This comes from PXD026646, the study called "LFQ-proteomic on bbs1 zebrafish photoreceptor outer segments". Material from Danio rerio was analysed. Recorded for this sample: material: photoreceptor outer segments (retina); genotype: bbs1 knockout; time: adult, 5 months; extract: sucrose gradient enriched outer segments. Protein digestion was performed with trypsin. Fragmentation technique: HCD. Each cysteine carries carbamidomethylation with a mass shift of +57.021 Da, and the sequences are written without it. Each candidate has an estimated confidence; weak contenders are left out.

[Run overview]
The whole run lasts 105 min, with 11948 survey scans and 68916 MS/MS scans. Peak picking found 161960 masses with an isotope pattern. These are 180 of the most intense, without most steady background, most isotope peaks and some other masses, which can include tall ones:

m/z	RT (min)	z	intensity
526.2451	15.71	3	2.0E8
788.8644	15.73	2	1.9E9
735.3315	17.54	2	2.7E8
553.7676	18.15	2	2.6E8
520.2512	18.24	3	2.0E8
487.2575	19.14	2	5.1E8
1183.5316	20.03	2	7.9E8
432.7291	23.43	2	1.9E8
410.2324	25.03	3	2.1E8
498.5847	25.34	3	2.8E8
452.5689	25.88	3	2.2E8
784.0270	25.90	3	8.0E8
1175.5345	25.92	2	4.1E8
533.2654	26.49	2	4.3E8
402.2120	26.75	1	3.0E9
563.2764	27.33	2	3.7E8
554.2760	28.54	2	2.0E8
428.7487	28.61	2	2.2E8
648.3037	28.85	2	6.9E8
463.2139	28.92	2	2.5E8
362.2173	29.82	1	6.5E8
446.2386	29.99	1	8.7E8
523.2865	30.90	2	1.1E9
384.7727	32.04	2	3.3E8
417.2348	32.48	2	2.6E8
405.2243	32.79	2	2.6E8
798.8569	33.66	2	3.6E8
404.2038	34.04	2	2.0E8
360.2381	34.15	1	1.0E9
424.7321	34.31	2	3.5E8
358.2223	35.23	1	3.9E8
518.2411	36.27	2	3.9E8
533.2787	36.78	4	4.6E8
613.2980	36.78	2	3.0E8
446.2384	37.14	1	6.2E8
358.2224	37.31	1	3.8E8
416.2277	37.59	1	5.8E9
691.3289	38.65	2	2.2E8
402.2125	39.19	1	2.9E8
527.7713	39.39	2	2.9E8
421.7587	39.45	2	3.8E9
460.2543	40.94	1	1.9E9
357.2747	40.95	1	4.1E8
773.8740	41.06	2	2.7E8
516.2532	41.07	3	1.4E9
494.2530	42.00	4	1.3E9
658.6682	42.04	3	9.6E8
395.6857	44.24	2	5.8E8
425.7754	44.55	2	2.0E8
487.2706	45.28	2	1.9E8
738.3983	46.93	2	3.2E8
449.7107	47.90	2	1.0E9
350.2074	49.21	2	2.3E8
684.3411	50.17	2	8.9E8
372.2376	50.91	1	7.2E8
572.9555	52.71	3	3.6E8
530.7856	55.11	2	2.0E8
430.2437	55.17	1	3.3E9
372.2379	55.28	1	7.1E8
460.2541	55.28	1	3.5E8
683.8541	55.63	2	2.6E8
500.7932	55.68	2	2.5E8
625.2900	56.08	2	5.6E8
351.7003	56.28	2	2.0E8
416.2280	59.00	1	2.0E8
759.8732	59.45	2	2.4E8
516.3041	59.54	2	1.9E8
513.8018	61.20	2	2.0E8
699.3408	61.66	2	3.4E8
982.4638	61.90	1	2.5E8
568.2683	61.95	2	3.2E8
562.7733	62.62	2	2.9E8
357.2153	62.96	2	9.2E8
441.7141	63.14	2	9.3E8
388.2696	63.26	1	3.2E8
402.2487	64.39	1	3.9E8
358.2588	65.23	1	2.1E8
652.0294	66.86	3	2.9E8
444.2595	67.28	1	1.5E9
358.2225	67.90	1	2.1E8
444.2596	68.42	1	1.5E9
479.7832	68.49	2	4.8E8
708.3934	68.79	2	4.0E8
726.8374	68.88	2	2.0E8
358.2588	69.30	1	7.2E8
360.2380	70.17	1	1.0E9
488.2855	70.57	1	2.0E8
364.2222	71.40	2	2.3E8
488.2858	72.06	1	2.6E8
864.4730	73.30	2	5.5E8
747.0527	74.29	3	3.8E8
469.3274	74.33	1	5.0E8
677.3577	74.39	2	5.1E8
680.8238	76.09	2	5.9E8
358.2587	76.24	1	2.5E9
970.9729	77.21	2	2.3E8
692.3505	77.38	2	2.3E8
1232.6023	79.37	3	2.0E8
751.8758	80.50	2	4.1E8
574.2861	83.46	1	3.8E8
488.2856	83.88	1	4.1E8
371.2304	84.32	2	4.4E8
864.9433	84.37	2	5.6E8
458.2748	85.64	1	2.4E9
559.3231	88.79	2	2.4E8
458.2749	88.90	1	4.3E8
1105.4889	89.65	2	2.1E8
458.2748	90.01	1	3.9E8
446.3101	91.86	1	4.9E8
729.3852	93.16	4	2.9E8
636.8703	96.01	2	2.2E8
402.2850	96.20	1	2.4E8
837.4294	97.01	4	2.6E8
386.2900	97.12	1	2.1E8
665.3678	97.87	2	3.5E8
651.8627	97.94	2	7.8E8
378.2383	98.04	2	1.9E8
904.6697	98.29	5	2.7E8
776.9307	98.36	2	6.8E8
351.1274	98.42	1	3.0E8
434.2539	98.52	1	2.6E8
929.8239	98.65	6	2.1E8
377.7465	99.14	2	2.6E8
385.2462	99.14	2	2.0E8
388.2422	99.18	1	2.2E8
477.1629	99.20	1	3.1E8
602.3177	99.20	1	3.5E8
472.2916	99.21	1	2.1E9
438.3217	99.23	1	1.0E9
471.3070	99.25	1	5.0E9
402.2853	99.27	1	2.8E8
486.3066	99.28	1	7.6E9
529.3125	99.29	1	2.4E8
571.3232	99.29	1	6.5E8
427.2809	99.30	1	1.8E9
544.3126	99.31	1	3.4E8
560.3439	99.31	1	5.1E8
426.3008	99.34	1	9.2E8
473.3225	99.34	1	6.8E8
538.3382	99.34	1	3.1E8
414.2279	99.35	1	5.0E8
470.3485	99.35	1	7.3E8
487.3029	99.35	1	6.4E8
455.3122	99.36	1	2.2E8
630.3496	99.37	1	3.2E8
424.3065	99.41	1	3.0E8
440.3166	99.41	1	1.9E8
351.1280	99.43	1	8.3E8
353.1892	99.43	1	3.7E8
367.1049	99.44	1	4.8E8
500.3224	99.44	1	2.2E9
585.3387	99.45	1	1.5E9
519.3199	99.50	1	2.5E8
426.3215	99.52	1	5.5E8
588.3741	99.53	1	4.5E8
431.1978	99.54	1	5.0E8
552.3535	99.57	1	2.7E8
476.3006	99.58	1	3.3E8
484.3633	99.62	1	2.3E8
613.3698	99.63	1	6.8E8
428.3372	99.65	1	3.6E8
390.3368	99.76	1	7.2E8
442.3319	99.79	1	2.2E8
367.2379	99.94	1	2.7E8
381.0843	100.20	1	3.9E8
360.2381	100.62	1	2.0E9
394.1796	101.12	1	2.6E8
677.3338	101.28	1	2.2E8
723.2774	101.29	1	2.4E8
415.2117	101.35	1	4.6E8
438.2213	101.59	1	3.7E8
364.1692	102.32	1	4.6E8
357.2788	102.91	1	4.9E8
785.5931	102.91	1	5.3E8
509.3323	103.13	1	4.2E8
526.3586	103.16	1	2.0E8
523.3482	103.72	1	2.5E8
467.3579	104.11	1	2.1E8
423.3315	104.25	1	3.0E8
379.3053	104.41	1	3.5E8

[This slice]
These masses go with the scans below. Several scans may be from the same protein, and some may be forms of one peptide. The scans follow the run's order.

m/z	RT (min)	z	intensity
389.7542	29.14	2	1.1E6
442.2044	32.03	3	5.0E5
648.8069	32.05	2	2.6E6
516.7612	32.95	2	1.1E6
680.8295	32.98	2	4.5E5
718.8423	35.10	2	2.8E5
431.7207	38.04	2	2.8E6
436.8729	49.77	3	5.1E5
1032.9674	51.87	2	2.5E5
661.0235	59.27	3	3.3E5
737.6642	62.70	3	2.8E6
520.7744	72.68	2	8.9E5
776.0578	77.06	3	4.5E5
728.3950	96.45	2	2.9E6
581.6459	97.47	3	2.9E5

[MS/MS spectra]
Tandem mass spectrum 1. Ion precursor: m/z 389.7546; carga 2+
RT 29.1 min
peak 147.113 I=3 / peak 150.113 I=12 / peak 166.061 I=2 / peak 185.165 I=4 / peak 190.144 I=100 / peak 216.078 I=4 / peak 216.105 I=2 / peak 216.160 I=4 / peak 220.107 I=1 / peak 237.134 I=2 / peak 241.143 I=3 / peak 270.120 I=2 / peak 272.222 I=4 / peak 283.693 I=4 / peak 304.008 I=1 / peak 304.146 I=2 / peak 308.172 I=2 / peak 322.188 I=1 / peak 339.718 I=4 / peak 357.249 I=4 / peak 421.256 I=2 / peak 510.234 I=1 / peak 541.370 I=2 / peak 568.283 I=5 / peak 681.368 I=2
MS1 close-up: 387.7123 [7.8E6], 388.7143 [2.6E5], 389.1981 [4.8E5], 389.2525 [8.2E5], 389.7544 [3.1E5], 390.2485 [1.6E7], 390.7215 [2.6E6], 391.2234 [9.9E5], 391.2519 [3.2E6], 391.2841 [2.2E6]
Annotated peaks:
ion	m/z
y1	147.113
b2	237.134
b3	308.172
y6(2+)	339.718
y3	357.249
b4	421.256
y5	541.370
Putative IDs: {"VHAIPLK via the M+1 peak": 0.75, "something else": 0.25}
Source protein: Guanine nucleotide binding protein (G protein), beta polypeptide 3, like (gnb3a, Q6DH55), if the peptide is right

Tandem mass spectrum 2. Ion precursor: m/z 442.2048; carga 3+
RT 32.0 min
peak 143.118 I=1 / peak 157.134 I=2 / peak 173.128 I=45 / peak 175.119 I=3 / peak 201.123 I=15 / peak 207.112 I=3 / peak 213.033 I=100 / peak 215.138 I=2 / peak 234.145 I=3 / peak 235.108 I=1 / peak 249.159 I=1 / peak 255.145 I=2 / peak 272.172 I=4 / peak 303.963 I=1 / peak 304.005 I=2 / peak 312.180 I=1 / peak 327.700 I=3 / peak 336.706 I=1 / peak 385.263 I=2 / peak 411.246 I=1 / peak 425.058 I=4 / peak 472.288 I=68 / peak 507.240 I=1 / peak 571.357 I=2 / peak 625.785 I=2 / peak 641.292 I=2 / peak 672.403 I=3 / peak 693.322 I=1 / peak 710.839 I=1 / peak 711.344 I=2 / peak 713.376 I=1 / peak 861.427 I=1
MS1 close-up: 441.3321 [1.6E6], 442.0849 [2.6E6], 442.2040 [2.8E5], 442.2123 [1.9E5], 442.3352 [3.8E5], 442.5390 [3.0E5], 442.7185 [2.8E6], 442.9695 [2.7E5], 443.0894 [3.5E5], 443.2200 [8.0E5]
Annotated peaks:
ion	m/z
y2	234.145
a2	249.159
y5	507.240
y6	693.322
Putative IDs: {"IYAM(ox)HWGTDSK": 0.90}
Source protein: Guanine nucleotide binding protein (G protein), beta polypeptide 3, like (gnb3a, Q6DH55)

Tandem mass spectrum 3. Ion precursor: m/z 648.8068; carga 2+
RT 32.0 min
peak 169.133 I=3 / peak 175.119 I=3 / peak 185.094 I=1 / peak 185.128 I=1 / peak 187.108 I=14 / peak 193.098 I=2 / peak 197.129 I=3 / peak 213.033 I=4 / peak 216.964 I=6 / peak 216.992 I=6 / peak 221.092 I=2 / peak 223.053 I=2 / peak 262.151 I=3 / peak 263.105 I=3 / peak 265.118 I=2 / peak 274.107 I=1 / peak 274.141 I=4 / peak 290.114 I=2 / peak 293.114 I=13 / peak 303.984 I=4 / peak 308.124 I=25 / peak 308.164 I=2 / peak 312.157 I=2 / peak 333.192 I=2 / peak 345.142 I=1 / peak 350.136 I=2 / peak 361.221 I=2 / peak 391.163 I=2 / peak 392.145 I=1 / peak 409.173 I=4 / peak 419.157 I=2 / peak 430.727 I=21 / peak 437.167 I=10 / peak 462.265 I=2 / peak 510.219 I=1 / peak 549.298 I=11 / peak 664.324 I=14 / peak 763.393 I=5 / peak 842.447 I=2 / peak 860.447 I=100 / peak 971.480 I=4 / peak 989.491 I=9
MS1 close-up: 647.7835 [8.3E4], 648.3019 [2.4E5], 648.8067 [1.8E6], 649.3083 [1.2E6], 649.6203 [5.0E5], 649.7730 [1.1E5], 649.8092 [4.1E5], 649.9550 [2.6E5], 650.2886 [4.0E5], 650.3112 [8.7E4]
Annotated peaks:
ion	m/z
internal PV-CO	169.133
y1	175.119
internal VS	187.108
internal GY-CO	193.098
internal PV	197.129
internal GY	221.092
y2	262.151
internal YE-CO	265.118
b3-H2O	290.114
internal YE	293.114
b3	308.124
internal PVD	312.157
internal GYE	350.136
y3	361.221
a4	409.173
b4-H2O	419.157
y8(2+)	430.727
b4	437.167
y4	462.265
y5	549.298
y6	664.324
y7	763.393
y8	860.447
y9-H2O	971.480
y9	989.491
Putative IDs: {"SGYEPVDSTVSR": 0.99}
Source protein: Regulator of complement activation group 2 gene 1 isoform X1 (rca2.1, A0A8M2B906)

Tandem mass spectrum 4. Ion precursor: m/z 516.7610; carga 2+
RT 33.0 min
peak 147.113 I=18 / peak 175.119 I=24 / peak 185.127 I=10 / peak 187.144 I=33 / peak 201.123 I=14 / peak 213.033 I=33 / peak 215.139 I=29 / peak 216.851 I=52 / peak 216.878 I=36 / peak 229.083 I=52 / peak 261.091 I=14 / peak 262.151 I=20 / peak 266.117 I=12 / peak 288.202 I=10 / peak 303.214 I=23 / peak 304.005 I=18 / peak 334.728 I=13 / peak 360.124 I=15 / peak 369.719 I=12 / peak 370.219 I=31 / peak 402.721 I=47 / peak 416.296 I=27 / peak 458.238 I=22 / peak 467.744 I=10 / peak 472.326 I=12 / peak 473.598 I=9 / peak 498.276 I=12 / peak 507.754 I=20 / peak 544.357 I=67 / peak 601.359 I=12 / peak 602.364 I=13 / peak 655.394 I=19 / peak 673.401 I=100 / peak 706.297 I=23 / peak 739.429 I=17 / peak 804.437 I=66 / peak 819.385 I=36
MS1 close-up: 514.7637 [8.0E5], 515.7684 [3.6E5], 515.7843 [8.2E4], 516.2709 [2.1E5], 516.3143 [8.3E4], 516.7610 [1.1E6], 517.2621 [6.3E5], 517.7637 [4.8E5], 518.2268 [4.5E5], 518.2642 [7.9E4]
Annotated peaks:
ion	m/z
y1	147.113
b2	229.083
internal EM	261.091
y2	303.214
b3	360.124
y6(2+)	402.721
y3	416.296
y7-H2O(2+)	458.238
parent-H2O(2+)	507.754
y4	544.357
y5-H2O	655.394
y5	673.401
y6	804.437
Putative IDs: {"(ac)-GEMEQLRK": 0.99}
Source protein: Guanine nucleotide binding protein (G protein), beta polypeptide 3, like (gnb3a, Q6DH55)

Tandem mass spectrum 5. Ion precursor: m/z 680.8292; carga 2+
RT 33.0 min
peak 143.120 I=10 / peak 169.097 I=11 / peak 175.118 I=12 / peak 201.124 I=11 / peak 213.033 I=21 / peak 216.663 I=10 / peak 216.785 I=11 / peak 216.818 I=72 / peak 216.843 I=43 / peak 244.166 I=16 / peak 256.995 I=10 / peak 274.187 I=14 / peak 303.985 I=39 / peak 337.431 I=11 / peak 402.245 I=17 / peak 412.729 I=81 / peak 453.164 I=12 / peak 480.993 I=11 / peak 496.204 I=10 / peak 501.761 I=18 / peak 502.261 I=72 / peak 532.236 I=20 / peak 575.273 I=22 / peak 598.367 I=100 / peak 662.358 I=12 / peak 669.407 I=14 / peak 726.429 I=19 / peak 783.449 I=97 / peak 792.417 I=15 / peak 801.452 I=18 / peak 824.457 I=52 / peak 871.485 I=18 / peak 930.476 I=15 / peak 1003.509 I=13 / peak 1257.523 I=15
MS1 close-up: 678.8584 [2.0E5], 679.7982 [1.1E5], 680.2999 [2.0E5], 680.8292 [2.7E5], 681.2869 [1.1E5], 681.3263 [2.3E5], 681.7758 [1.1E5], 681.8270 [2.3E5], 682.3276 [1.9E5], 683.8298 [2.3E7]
Annotated peaks:
ion	m/z
y1	175.118
a2	201.124
y2	274.187
y3	402.245
y5	598.367
y6	669.407
y7	726.429
y8	783.449
y9	930.476
Putative IDs: {"LDDSM(ox)GGAPVQVR": 0.99}
Source protein: Macrophage-capping protein (scinla, A0JMJ1)

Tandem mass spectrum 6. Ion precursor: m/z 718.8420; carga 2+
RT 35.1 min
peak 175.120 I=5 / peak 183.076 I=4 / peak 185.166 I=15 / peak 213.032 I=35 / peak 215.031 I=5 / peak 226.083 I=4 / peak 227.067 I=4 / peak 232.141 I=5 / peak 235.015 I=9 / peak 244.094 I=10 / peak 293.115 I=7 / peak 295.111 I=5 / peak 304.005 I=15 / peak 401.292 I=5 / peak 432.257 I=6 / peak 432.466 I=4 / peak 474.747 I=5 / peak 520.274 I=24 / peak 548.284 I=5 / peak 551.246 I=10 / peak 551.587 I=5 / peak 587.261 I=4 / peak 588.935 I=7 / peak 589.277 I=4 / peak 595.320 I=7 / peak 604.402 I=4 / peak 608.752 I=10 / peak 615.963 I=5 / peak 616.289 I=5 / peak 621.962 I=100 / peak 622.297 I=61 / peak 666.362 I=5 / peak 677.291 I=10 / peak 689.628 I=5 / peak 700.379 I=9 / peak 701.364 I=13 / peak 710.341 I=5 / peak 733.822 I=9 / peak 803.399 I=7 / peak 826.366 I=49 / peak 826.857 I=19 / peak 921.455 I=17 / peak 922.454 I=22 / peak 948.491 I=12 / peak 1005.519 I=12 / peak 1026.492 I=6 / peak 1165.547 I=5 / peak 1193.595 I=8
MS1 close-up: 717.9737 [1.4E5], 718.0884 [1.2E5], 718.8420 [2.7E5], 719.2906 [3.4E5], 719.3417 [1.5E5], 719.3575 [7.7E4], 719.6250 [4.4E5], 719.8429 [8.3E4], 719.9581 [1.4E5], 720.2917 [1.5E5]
Annotated peaks:
ion	m/z
y1	175.120
b2-H2O	226.083
b2-NH3	227.067
y2	232.141
b2	244.094
y4	432.257
y9(2+)	474.747
y5	595.320
y6	666.362
y9	948.491
y10	1005.519
y12	1193.595
Putative IDs: {"DQSTGPGQAYSIGR": 0.90}
Source protein: Macrophage-capping protein (scinla, A0JMJ1)

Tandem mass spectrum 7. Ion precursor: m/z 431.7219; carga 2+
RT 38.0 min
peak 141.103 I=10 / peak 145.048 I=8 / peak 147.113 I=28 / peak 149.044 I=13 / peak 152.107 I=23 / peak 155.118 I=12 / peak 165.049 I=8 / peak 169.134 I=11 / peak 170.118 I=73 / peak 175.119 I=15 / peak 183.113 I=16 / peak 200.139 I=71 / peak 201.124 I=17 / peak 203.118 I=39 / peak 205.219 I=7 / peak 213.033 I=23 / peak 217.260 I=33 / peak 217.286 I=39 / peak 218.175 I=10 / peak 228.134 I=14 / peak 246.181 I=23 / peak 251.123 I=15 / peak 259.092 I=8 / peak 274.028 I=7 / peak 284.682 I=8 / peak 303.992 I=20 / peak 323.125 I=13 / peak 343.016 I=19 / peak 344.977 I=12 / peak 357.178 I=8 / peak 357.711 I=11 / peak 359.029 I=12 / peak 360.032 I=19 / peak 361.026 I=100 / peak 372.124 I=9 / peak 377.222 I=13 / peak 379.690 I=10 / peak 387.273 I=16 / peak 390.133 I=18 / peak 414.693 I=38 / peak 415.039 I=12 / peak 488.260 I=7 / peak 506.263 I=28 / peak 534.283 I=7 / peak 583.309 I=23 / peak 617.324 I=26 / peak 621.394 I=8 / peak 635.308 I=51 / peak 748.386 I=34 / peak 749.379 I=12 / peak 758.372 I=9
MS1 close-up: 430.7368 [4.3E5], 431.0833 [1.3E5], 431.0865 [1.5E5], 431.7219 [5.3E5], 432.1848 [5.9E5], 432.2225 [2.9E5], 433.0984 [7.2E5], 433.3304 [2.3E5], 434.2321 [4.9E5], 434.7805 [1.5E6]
Annotated peaks:
ion	m/z
y1	147.113
a2	200.139
b2	228.134
y2	246.181
b3	357.178
internal EEM-H2O	372.124
y3	377.222
internal EEM	390.133
y4	506.263
y5	635.308
y6	748.386
Putative IDs: {"NLEEMVK": 0.99}
Source protein: Glutaredoxin-related protein 5, mitochondrial (glrx5, Q6PBM1)

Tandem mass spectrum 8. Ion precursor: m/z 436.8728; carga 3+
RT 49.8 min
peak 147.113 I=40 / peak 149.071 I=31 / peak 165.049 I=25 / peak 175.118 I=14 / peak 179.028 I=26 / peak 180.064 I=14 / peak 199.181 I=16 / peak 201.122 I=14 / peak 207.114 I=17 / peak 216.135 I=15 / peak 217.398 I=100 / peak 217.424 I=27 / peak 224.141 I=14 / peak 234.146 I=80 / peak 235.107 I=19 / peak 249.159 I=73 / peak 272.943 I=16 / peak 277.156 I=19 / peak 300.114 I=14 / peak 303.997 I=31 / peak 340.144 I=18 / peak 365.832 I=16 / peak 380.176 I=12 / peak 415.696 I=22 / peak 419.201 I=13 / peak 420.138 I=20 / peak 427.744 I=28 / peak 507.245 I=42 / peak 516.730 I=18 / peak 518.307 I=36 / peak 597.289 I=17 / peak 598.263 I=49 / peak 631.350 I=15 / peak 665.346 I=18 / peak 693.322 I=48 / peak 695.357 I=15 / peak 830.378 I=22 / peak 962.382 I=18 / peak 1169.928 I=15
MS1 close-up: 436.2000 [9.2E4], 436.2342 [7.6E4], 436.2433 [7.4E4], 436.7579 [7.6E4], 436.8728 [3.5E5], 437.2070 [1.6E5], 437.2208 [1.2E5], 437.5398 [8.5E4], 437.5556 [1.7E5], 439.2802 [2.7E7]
Compared with scan 2, the neutral mass is about 16.00 Da lighter. The peaks in common include scan 2's y2, y5 and y6.
Annotated peaks:
ion	m/z
y1	147.113
internal YA-CO	207.114
y2-H2O	216.135
y2	234.146
internal YA	235.107
a2	249.159
b2	277.156
internal AMH	340.144
y7(2+)	415.696
y5	507.245
y9(2+)	516.730
y10(2+)	598.263
y6	693.322
y7	830.378
Putative IDs: {"IYAMHWGTDSK": 0.99}
Source protein: Guanine nucleotide binding protein (G protein), beta polypeptide 3, like (gnb3a, Q6DH55)

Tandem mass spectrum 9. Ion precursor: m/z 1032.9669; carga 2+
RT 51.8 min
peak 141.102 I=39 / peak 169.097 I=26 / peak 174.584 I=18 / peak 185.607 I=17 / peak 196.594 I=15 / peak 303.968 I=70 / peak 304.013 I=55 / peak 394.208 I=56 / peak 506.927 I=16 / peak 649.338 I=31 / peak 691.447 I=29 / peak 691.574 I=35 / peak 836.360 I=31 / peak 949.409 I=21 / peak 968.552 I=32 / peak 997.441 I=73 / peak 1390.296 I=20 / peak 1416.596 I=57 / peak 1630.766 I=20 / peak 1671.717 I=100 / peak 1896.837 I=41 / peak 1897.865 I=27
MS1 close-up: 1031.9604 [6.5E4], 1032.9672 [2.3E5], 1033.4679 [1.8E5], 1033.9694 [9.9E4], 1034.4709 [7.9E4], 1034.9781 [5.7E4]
Annotated peaks:
ion	m/z
a2	141.102
b2	169.097
b4	394.208
b7	649.338
y15(2+)	836.360
y18(2+)	997.441
y12	1416.596
y15	1671.717
y17	1896.837
Putative IDs: {"APPQPSAPDYFDTSQNSSR": 0.60, "something else": 0.40}
Source protein: G protein-coupled receptor, class C, group 5, member Ba (gprc5ba, X1WEL2), if the peptide is right

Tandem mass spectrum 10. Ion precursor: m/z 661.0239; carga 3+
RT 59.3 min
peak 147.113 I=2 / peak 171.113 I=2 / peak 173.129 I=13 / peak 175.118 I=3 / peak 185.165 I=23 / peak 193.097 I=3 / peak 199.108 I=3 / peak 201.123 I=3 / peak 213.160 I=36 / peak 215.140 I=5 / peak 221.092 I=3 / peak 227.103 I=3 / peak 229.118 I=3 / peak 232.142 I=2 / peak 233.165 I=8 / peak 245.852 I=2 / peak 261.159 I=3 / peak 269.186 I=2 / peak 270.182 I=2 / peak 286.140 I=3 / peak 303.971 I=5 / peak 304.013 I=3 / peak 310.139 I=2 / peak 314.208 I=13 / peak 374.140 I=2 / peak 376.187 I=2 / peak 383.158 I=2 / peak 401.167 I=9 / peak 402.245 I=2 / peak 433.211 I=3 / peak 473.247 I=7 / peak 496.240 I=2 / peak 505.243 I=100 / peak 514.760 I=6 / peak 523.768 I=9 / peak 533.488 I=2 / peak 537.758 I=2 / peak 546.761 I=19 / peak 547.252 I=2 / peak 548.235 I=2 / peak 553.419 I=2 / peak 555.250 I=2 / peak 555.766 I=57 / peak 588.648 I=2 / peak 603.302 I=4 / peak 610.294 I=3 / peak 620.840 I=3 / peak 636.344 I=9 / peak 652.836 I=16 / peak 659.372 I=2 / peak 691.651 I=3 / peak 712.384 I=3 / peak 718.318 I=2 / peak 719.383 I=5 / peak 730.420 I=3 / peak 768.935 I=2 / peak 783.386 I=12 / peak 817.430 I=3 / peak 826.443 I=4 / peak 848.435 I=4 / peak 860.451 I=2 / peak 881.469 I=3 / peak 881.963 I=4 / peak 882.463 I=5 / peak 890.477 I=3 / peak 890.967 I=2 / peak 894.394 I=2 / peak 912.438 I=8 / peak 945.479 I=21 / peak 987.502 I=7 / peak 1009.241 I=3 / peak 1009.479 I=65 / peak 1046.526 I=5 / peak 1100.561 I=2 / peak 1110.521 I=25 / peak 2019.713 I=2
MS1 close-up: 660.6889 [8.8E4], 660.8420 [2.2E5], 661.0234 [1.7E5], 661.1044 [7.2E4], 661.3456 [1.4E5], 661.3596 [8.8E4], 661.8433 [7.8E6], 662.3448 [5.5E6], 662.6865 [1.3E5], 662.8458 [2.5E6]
Annotated peaks:
ion	m/z
a2	173.129
y1	175.118
b2	201.123
y2	232.142
b12-NH3(2+)	652.836
y7	659.372
y14(2+)	712.384
y8	730.420
y15(2+)	768.935
y16-H2O(2+)	817.430
y16(2+)	826.443
b8-H2O	881.469
y17-NH3(2+)	881.963
b8-NH3	882.463
y17(2+)	890.477
Putative IDs: {"TVQDLTLQDHVAGTAVVGR via the M+1 peak": 0.75, "something else": 0.25}
Source protein: Guanine nucleotide binding protein (G protein), beta polypeptide 3, like (gnb3a, Q6DH55), if the peptide is right

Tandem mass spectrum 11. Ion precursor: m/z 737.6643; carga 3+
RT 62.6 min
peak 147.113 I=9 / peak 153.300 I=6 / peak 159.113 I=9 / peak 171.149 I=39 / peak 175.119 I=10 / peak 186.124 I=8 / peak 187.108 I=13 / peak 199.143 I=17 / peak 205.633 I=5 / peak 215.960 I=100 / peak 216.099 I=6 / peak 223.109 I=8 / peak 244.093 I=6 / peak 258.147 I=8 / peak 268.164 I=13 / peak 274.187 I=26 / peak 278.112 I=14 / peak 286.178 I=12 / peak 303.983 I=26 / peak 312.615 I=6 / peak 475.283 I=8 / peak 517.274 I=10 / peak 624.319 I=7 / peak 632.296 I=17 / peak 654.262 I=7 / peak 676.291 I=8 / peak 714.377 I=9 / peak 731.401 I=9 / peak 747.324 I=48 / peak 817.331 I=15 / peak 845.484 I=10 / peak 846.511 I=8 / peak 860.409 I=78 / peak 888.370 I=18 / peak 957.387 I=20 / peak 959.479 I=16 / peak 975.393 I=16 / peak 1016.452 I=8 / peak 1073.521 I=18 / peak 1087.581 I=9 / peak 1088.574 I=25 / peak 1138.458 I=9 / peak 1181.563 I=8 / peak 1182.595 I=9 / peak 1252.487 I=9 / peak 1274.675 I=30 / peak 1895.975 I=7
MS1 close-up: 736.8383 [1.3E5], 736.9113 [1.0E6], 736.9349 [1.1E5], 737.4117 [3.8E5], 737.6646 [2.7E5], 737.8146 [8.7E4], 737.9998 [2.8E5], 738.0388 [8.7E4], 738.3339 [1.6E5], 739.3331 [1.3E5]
Annotated peaks:
ion	m/z
y1	175.119
internal DQ-CO	216.099
internal DQ	244.093
y2	274.187
internal NY	278.112
y4	517.274
y5	632.296
b6	654.262
b12(2+)	676.291
y6	747.324
b7	817.331
y7	860.409
b8	888.370
b9-H2O	957.387
y8	959.479
b9	975.393
y9	1073.521
b10	1138.458
b11	1252.487
Putative IDs: {"MHGVDNYASYNVLDDQDVR": 0.99}
Source protein: Glutaredoxin-related protein 5, mitochondrial (glrx5, Q6PBM1)

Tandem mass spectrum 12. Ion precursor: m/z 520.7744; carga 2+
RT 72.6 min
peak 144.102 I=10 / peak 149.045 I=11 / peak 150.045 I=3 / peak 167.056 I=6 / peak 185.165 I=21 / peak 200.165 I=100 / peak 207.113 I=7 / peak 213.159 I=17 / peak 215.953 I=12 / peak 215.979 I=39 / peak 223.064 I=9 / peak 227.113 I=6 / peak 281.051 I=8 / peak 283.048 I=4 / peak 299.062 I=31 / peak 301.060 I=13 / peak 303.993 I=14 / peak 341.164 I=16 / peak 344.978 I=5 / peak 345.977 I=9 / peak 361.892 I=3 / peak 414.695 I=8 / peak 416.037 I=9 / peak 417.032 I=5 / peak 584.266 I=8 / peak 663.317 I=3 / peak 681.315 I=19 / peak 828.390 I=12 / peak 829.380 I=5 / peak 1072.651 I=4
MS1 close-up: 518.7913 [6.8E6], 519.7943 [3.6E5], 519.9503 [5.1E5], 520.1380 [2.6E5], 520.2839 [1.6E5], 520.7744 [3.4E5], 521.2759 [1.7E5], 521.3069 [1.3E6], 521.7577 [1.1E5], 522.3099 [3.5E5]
Annotated peaks:
ion	m/z
a2	185.165
b2	213.159
y2	227.113
y6(2+)	341.164
y7(2+)	414.695
y5	584.266
y6-H2O	663.317
y6	681.315
y7	828.390
Putative IDs: {"LVFPIEDHA": 0.99}
Source protein: Sodium/hydrogen exchanger (slc9a7, A9XPA4)

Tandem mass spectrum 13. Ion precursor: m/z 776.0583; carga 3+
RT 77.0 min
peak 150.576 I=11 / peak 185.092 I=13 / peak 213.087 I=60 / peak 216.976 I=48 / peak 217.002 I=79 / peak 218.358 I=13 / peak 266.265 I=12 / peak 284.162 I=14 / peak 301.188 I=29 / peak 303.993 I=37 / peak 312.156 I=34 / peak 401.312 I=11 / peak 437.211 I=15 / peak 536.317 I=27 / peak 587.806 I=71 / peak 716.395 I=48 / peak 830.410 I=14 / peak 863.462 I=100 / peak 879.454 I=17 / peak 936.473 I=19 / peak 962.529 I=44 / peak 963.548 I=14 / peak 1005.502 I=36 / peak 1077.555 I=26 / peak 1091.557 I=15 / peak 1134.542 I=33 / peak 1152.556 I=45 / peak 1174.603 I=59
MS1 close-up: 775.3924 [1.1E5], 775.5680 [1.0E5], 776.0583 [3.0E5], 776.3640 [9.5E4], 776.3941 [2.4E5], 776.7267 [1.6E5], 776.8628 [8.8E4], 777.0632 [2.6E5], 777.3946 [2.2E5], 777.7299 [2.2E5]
Annotated peaks:
ion	m/z
internal PD-CO	185.092
internal PD	213.087
y3-NH3	284.162
y3	301.188
internal PDV	312.156
b5	536.317
y11(2+)	587.806
y7	716.395
y8	863.462
b8	879.454
b9	936.473
y9	962.529
b10-H2O	1005.502
y10	1077.555
b11-H2O	1134.542
b11	1152.556
y11	1174.603
Putative IDs: {"ATLHIVEDGSEPDVFSNTLGPK": 0.90}
Source protein: Macrophage-capping protein (scinla, A0JMJ1)

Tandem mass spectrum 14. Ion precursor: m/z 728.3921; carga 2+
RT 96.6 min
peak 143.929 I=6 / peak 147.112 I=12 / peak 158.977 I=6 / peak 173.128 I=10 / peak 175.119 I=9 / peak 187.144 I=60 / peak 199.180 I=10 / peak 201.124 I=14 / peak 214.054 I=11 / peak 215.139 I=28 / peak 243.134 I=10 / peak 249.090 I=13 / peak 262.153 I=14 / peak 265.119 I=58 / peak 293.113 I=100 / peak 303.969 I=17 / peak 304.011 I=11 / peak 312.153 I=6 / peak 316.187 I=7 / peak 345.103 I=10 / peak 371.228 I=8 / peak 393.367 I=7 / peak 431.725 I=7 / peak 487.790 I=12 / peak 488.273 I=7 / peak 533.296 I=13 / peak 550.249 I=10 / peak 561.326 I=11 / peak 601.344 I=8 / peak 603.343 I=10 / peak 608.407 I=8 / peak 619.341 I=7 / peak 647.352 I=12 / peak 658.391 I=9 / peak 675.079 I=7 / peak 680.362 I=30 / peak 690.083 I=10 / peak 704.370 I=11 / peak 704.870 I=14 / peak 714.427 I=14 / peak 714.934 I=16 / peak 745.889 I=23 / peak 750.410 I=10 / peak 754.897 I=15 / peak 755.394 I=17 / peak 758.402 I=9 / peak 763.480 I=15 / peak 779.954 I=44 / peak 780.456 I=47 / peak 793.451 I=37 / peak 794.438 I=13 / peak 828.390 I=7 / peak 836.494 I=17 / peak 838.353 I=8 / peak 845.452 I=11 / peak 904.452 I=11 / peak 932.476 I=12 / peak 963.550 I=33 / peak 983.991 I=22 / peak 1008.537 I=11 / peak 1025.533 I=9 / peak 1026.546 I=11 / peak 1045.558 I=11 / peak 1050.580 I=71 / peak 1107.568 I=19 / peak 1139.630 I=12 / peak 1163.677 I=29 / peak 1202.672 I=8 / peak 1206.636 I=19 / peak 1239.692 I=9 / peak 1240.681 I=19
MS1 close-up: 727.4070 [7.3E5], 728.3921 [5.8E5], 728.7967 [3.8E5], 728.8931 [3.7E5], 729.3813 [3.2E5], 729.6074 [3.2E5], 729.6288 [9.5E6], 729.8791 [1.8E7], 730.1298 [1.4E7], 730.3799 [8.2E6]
Annotated peaks:
ion	m/z
y1	147.112
a2	265.119
b2	293.113
internal ISGI	371.228
y5	533.296
b5	550.249
y6	680.362
b7-H2O	758.402
y7	793.451
y9	963.550
y10	1050.580
y11	1163.677
Putative IDs: {"YEISGILFGDTIK": 0.95}
Source protein: Regulator of complement activation group 2 gene 1 isoform X1 (rca2.1, A0A8M2B906)

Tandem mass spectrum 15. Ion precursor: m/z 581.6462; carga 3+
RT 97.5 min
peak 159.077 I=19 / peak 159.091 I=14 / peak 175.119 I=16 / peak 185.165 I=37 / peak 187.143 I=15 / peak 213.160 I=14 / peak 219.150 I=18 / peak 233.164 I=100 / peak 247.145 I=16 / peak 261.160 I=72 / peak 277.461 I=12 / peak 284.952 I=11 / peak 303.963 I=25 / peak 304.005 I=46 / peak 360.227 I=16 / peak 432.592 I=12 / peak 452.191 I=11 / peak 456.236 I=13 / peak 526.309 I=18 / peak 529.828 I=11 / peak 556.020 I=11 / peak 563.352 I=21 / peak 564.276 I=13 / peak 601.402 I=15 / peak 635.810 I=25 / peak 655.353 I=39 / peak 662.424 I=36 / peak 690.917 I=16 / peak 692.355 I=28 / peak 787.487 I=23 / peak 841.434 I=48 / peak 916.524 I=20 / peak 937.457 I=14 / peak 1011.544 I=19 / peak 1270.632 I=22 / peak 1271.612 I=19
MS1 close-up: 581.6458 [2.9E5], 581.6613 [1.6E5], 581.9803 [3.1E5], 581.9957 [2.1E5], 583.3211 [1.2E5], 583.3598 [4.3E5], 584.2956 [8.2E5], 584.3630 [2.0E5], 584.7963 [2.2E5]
Annotated peaks:
ion	m/z
imm W	159.091
y1	175.119
internal LV-CO	185.165
internal LV	213.160
a2	233.164
b2	261.160
b3	360.227
y4	526.309
y11(2+)	635.810
y5	655.353
y12(2+)	692.355
y6	841.434
y8	1011.544
Putative IDs: {"FLVLGSDGLWETLHR": 0.99}
Source protein: [Pyruvate dehydrogenase [acetyl-transferring]]-phosphatase 1, mitochondrial (pdp1, A9JRU2)

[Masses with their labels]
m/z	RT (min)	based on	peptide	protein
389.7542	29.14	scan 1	VHAIPLK via the M+1 peak (uncertain)	gnb3a, if the peptide is right
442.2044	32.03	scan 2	IYAM(ox)HWGTDSK	gnb3a
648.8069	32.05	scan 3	SGYEPVDSTVSR	rca2.1
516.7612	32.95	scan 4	(ac)-GEMEQLRK	gnb3a
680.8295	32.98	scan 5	LDDSM(ox)GGAPVQVR	scinla
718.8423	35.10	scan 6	DQSTGPGQAYSIGR	scinla
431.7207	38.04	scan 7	NLEEMVK	glrx5
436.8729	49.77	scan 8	IYAMHWGTDSK	gnb3a
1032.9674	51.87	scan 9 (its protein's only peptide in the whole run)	APPQPSAPDYFDTSQNSSR (uncertain)	gprc5ba, if the peptide is right (rests on one peptide)
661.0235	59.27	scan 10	TVQDLTLQDHVAGTAVVGR via the M+1 peak (uncertain)	gnb3a, if the peptide is right
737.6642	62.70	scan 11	MHGVDNYASYNVLDDQDVR	glrx5
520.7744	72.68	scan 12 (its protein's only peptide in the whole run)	LVFPIEDHA	slc9a7 (rests on one peptide)
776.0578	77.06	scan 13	ATLHIVEDGSEPDVFSNTLGPK	scinla
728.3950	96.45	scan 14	YEISGILFGDTIK	rca2.1
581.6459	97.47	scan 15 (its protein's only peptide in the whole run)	FLVLGSDGLWETLHR	pdp1 (rests on one peptide)

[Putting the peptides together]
- Scans 2, 4 and 8: 2 peptides of Guanine nucleotide binding protein (G protein), beta polypeptide 3, like (gnb3a, Q6DH55). These scans cover residues 2-9 and 58-68 of its 340 residues. Scans 1 and 10 may belong here too.
- Scans 3 and 14: 2 peptides of Regulator of complement activation group 2 gene 1 isoform X1 (rca2.1, A0A8M2B906). These scans cover residues 103-115 and 302-313 of its 415 residues.
- Scans 5, 6 and 13: 3 peptides of Macrophage-capping protein (scinla, A0JMJ1). These scans cover residues 200-221, 344-357 and 457-469 of its 720 residues.
- Scans 7 and 11: 2 peptides of Glutaredoxin-related protein 5, mitochondrial (glrx5, Q6PBM1). These scans cover residues 44-50 and 79-97 of its 155 residues.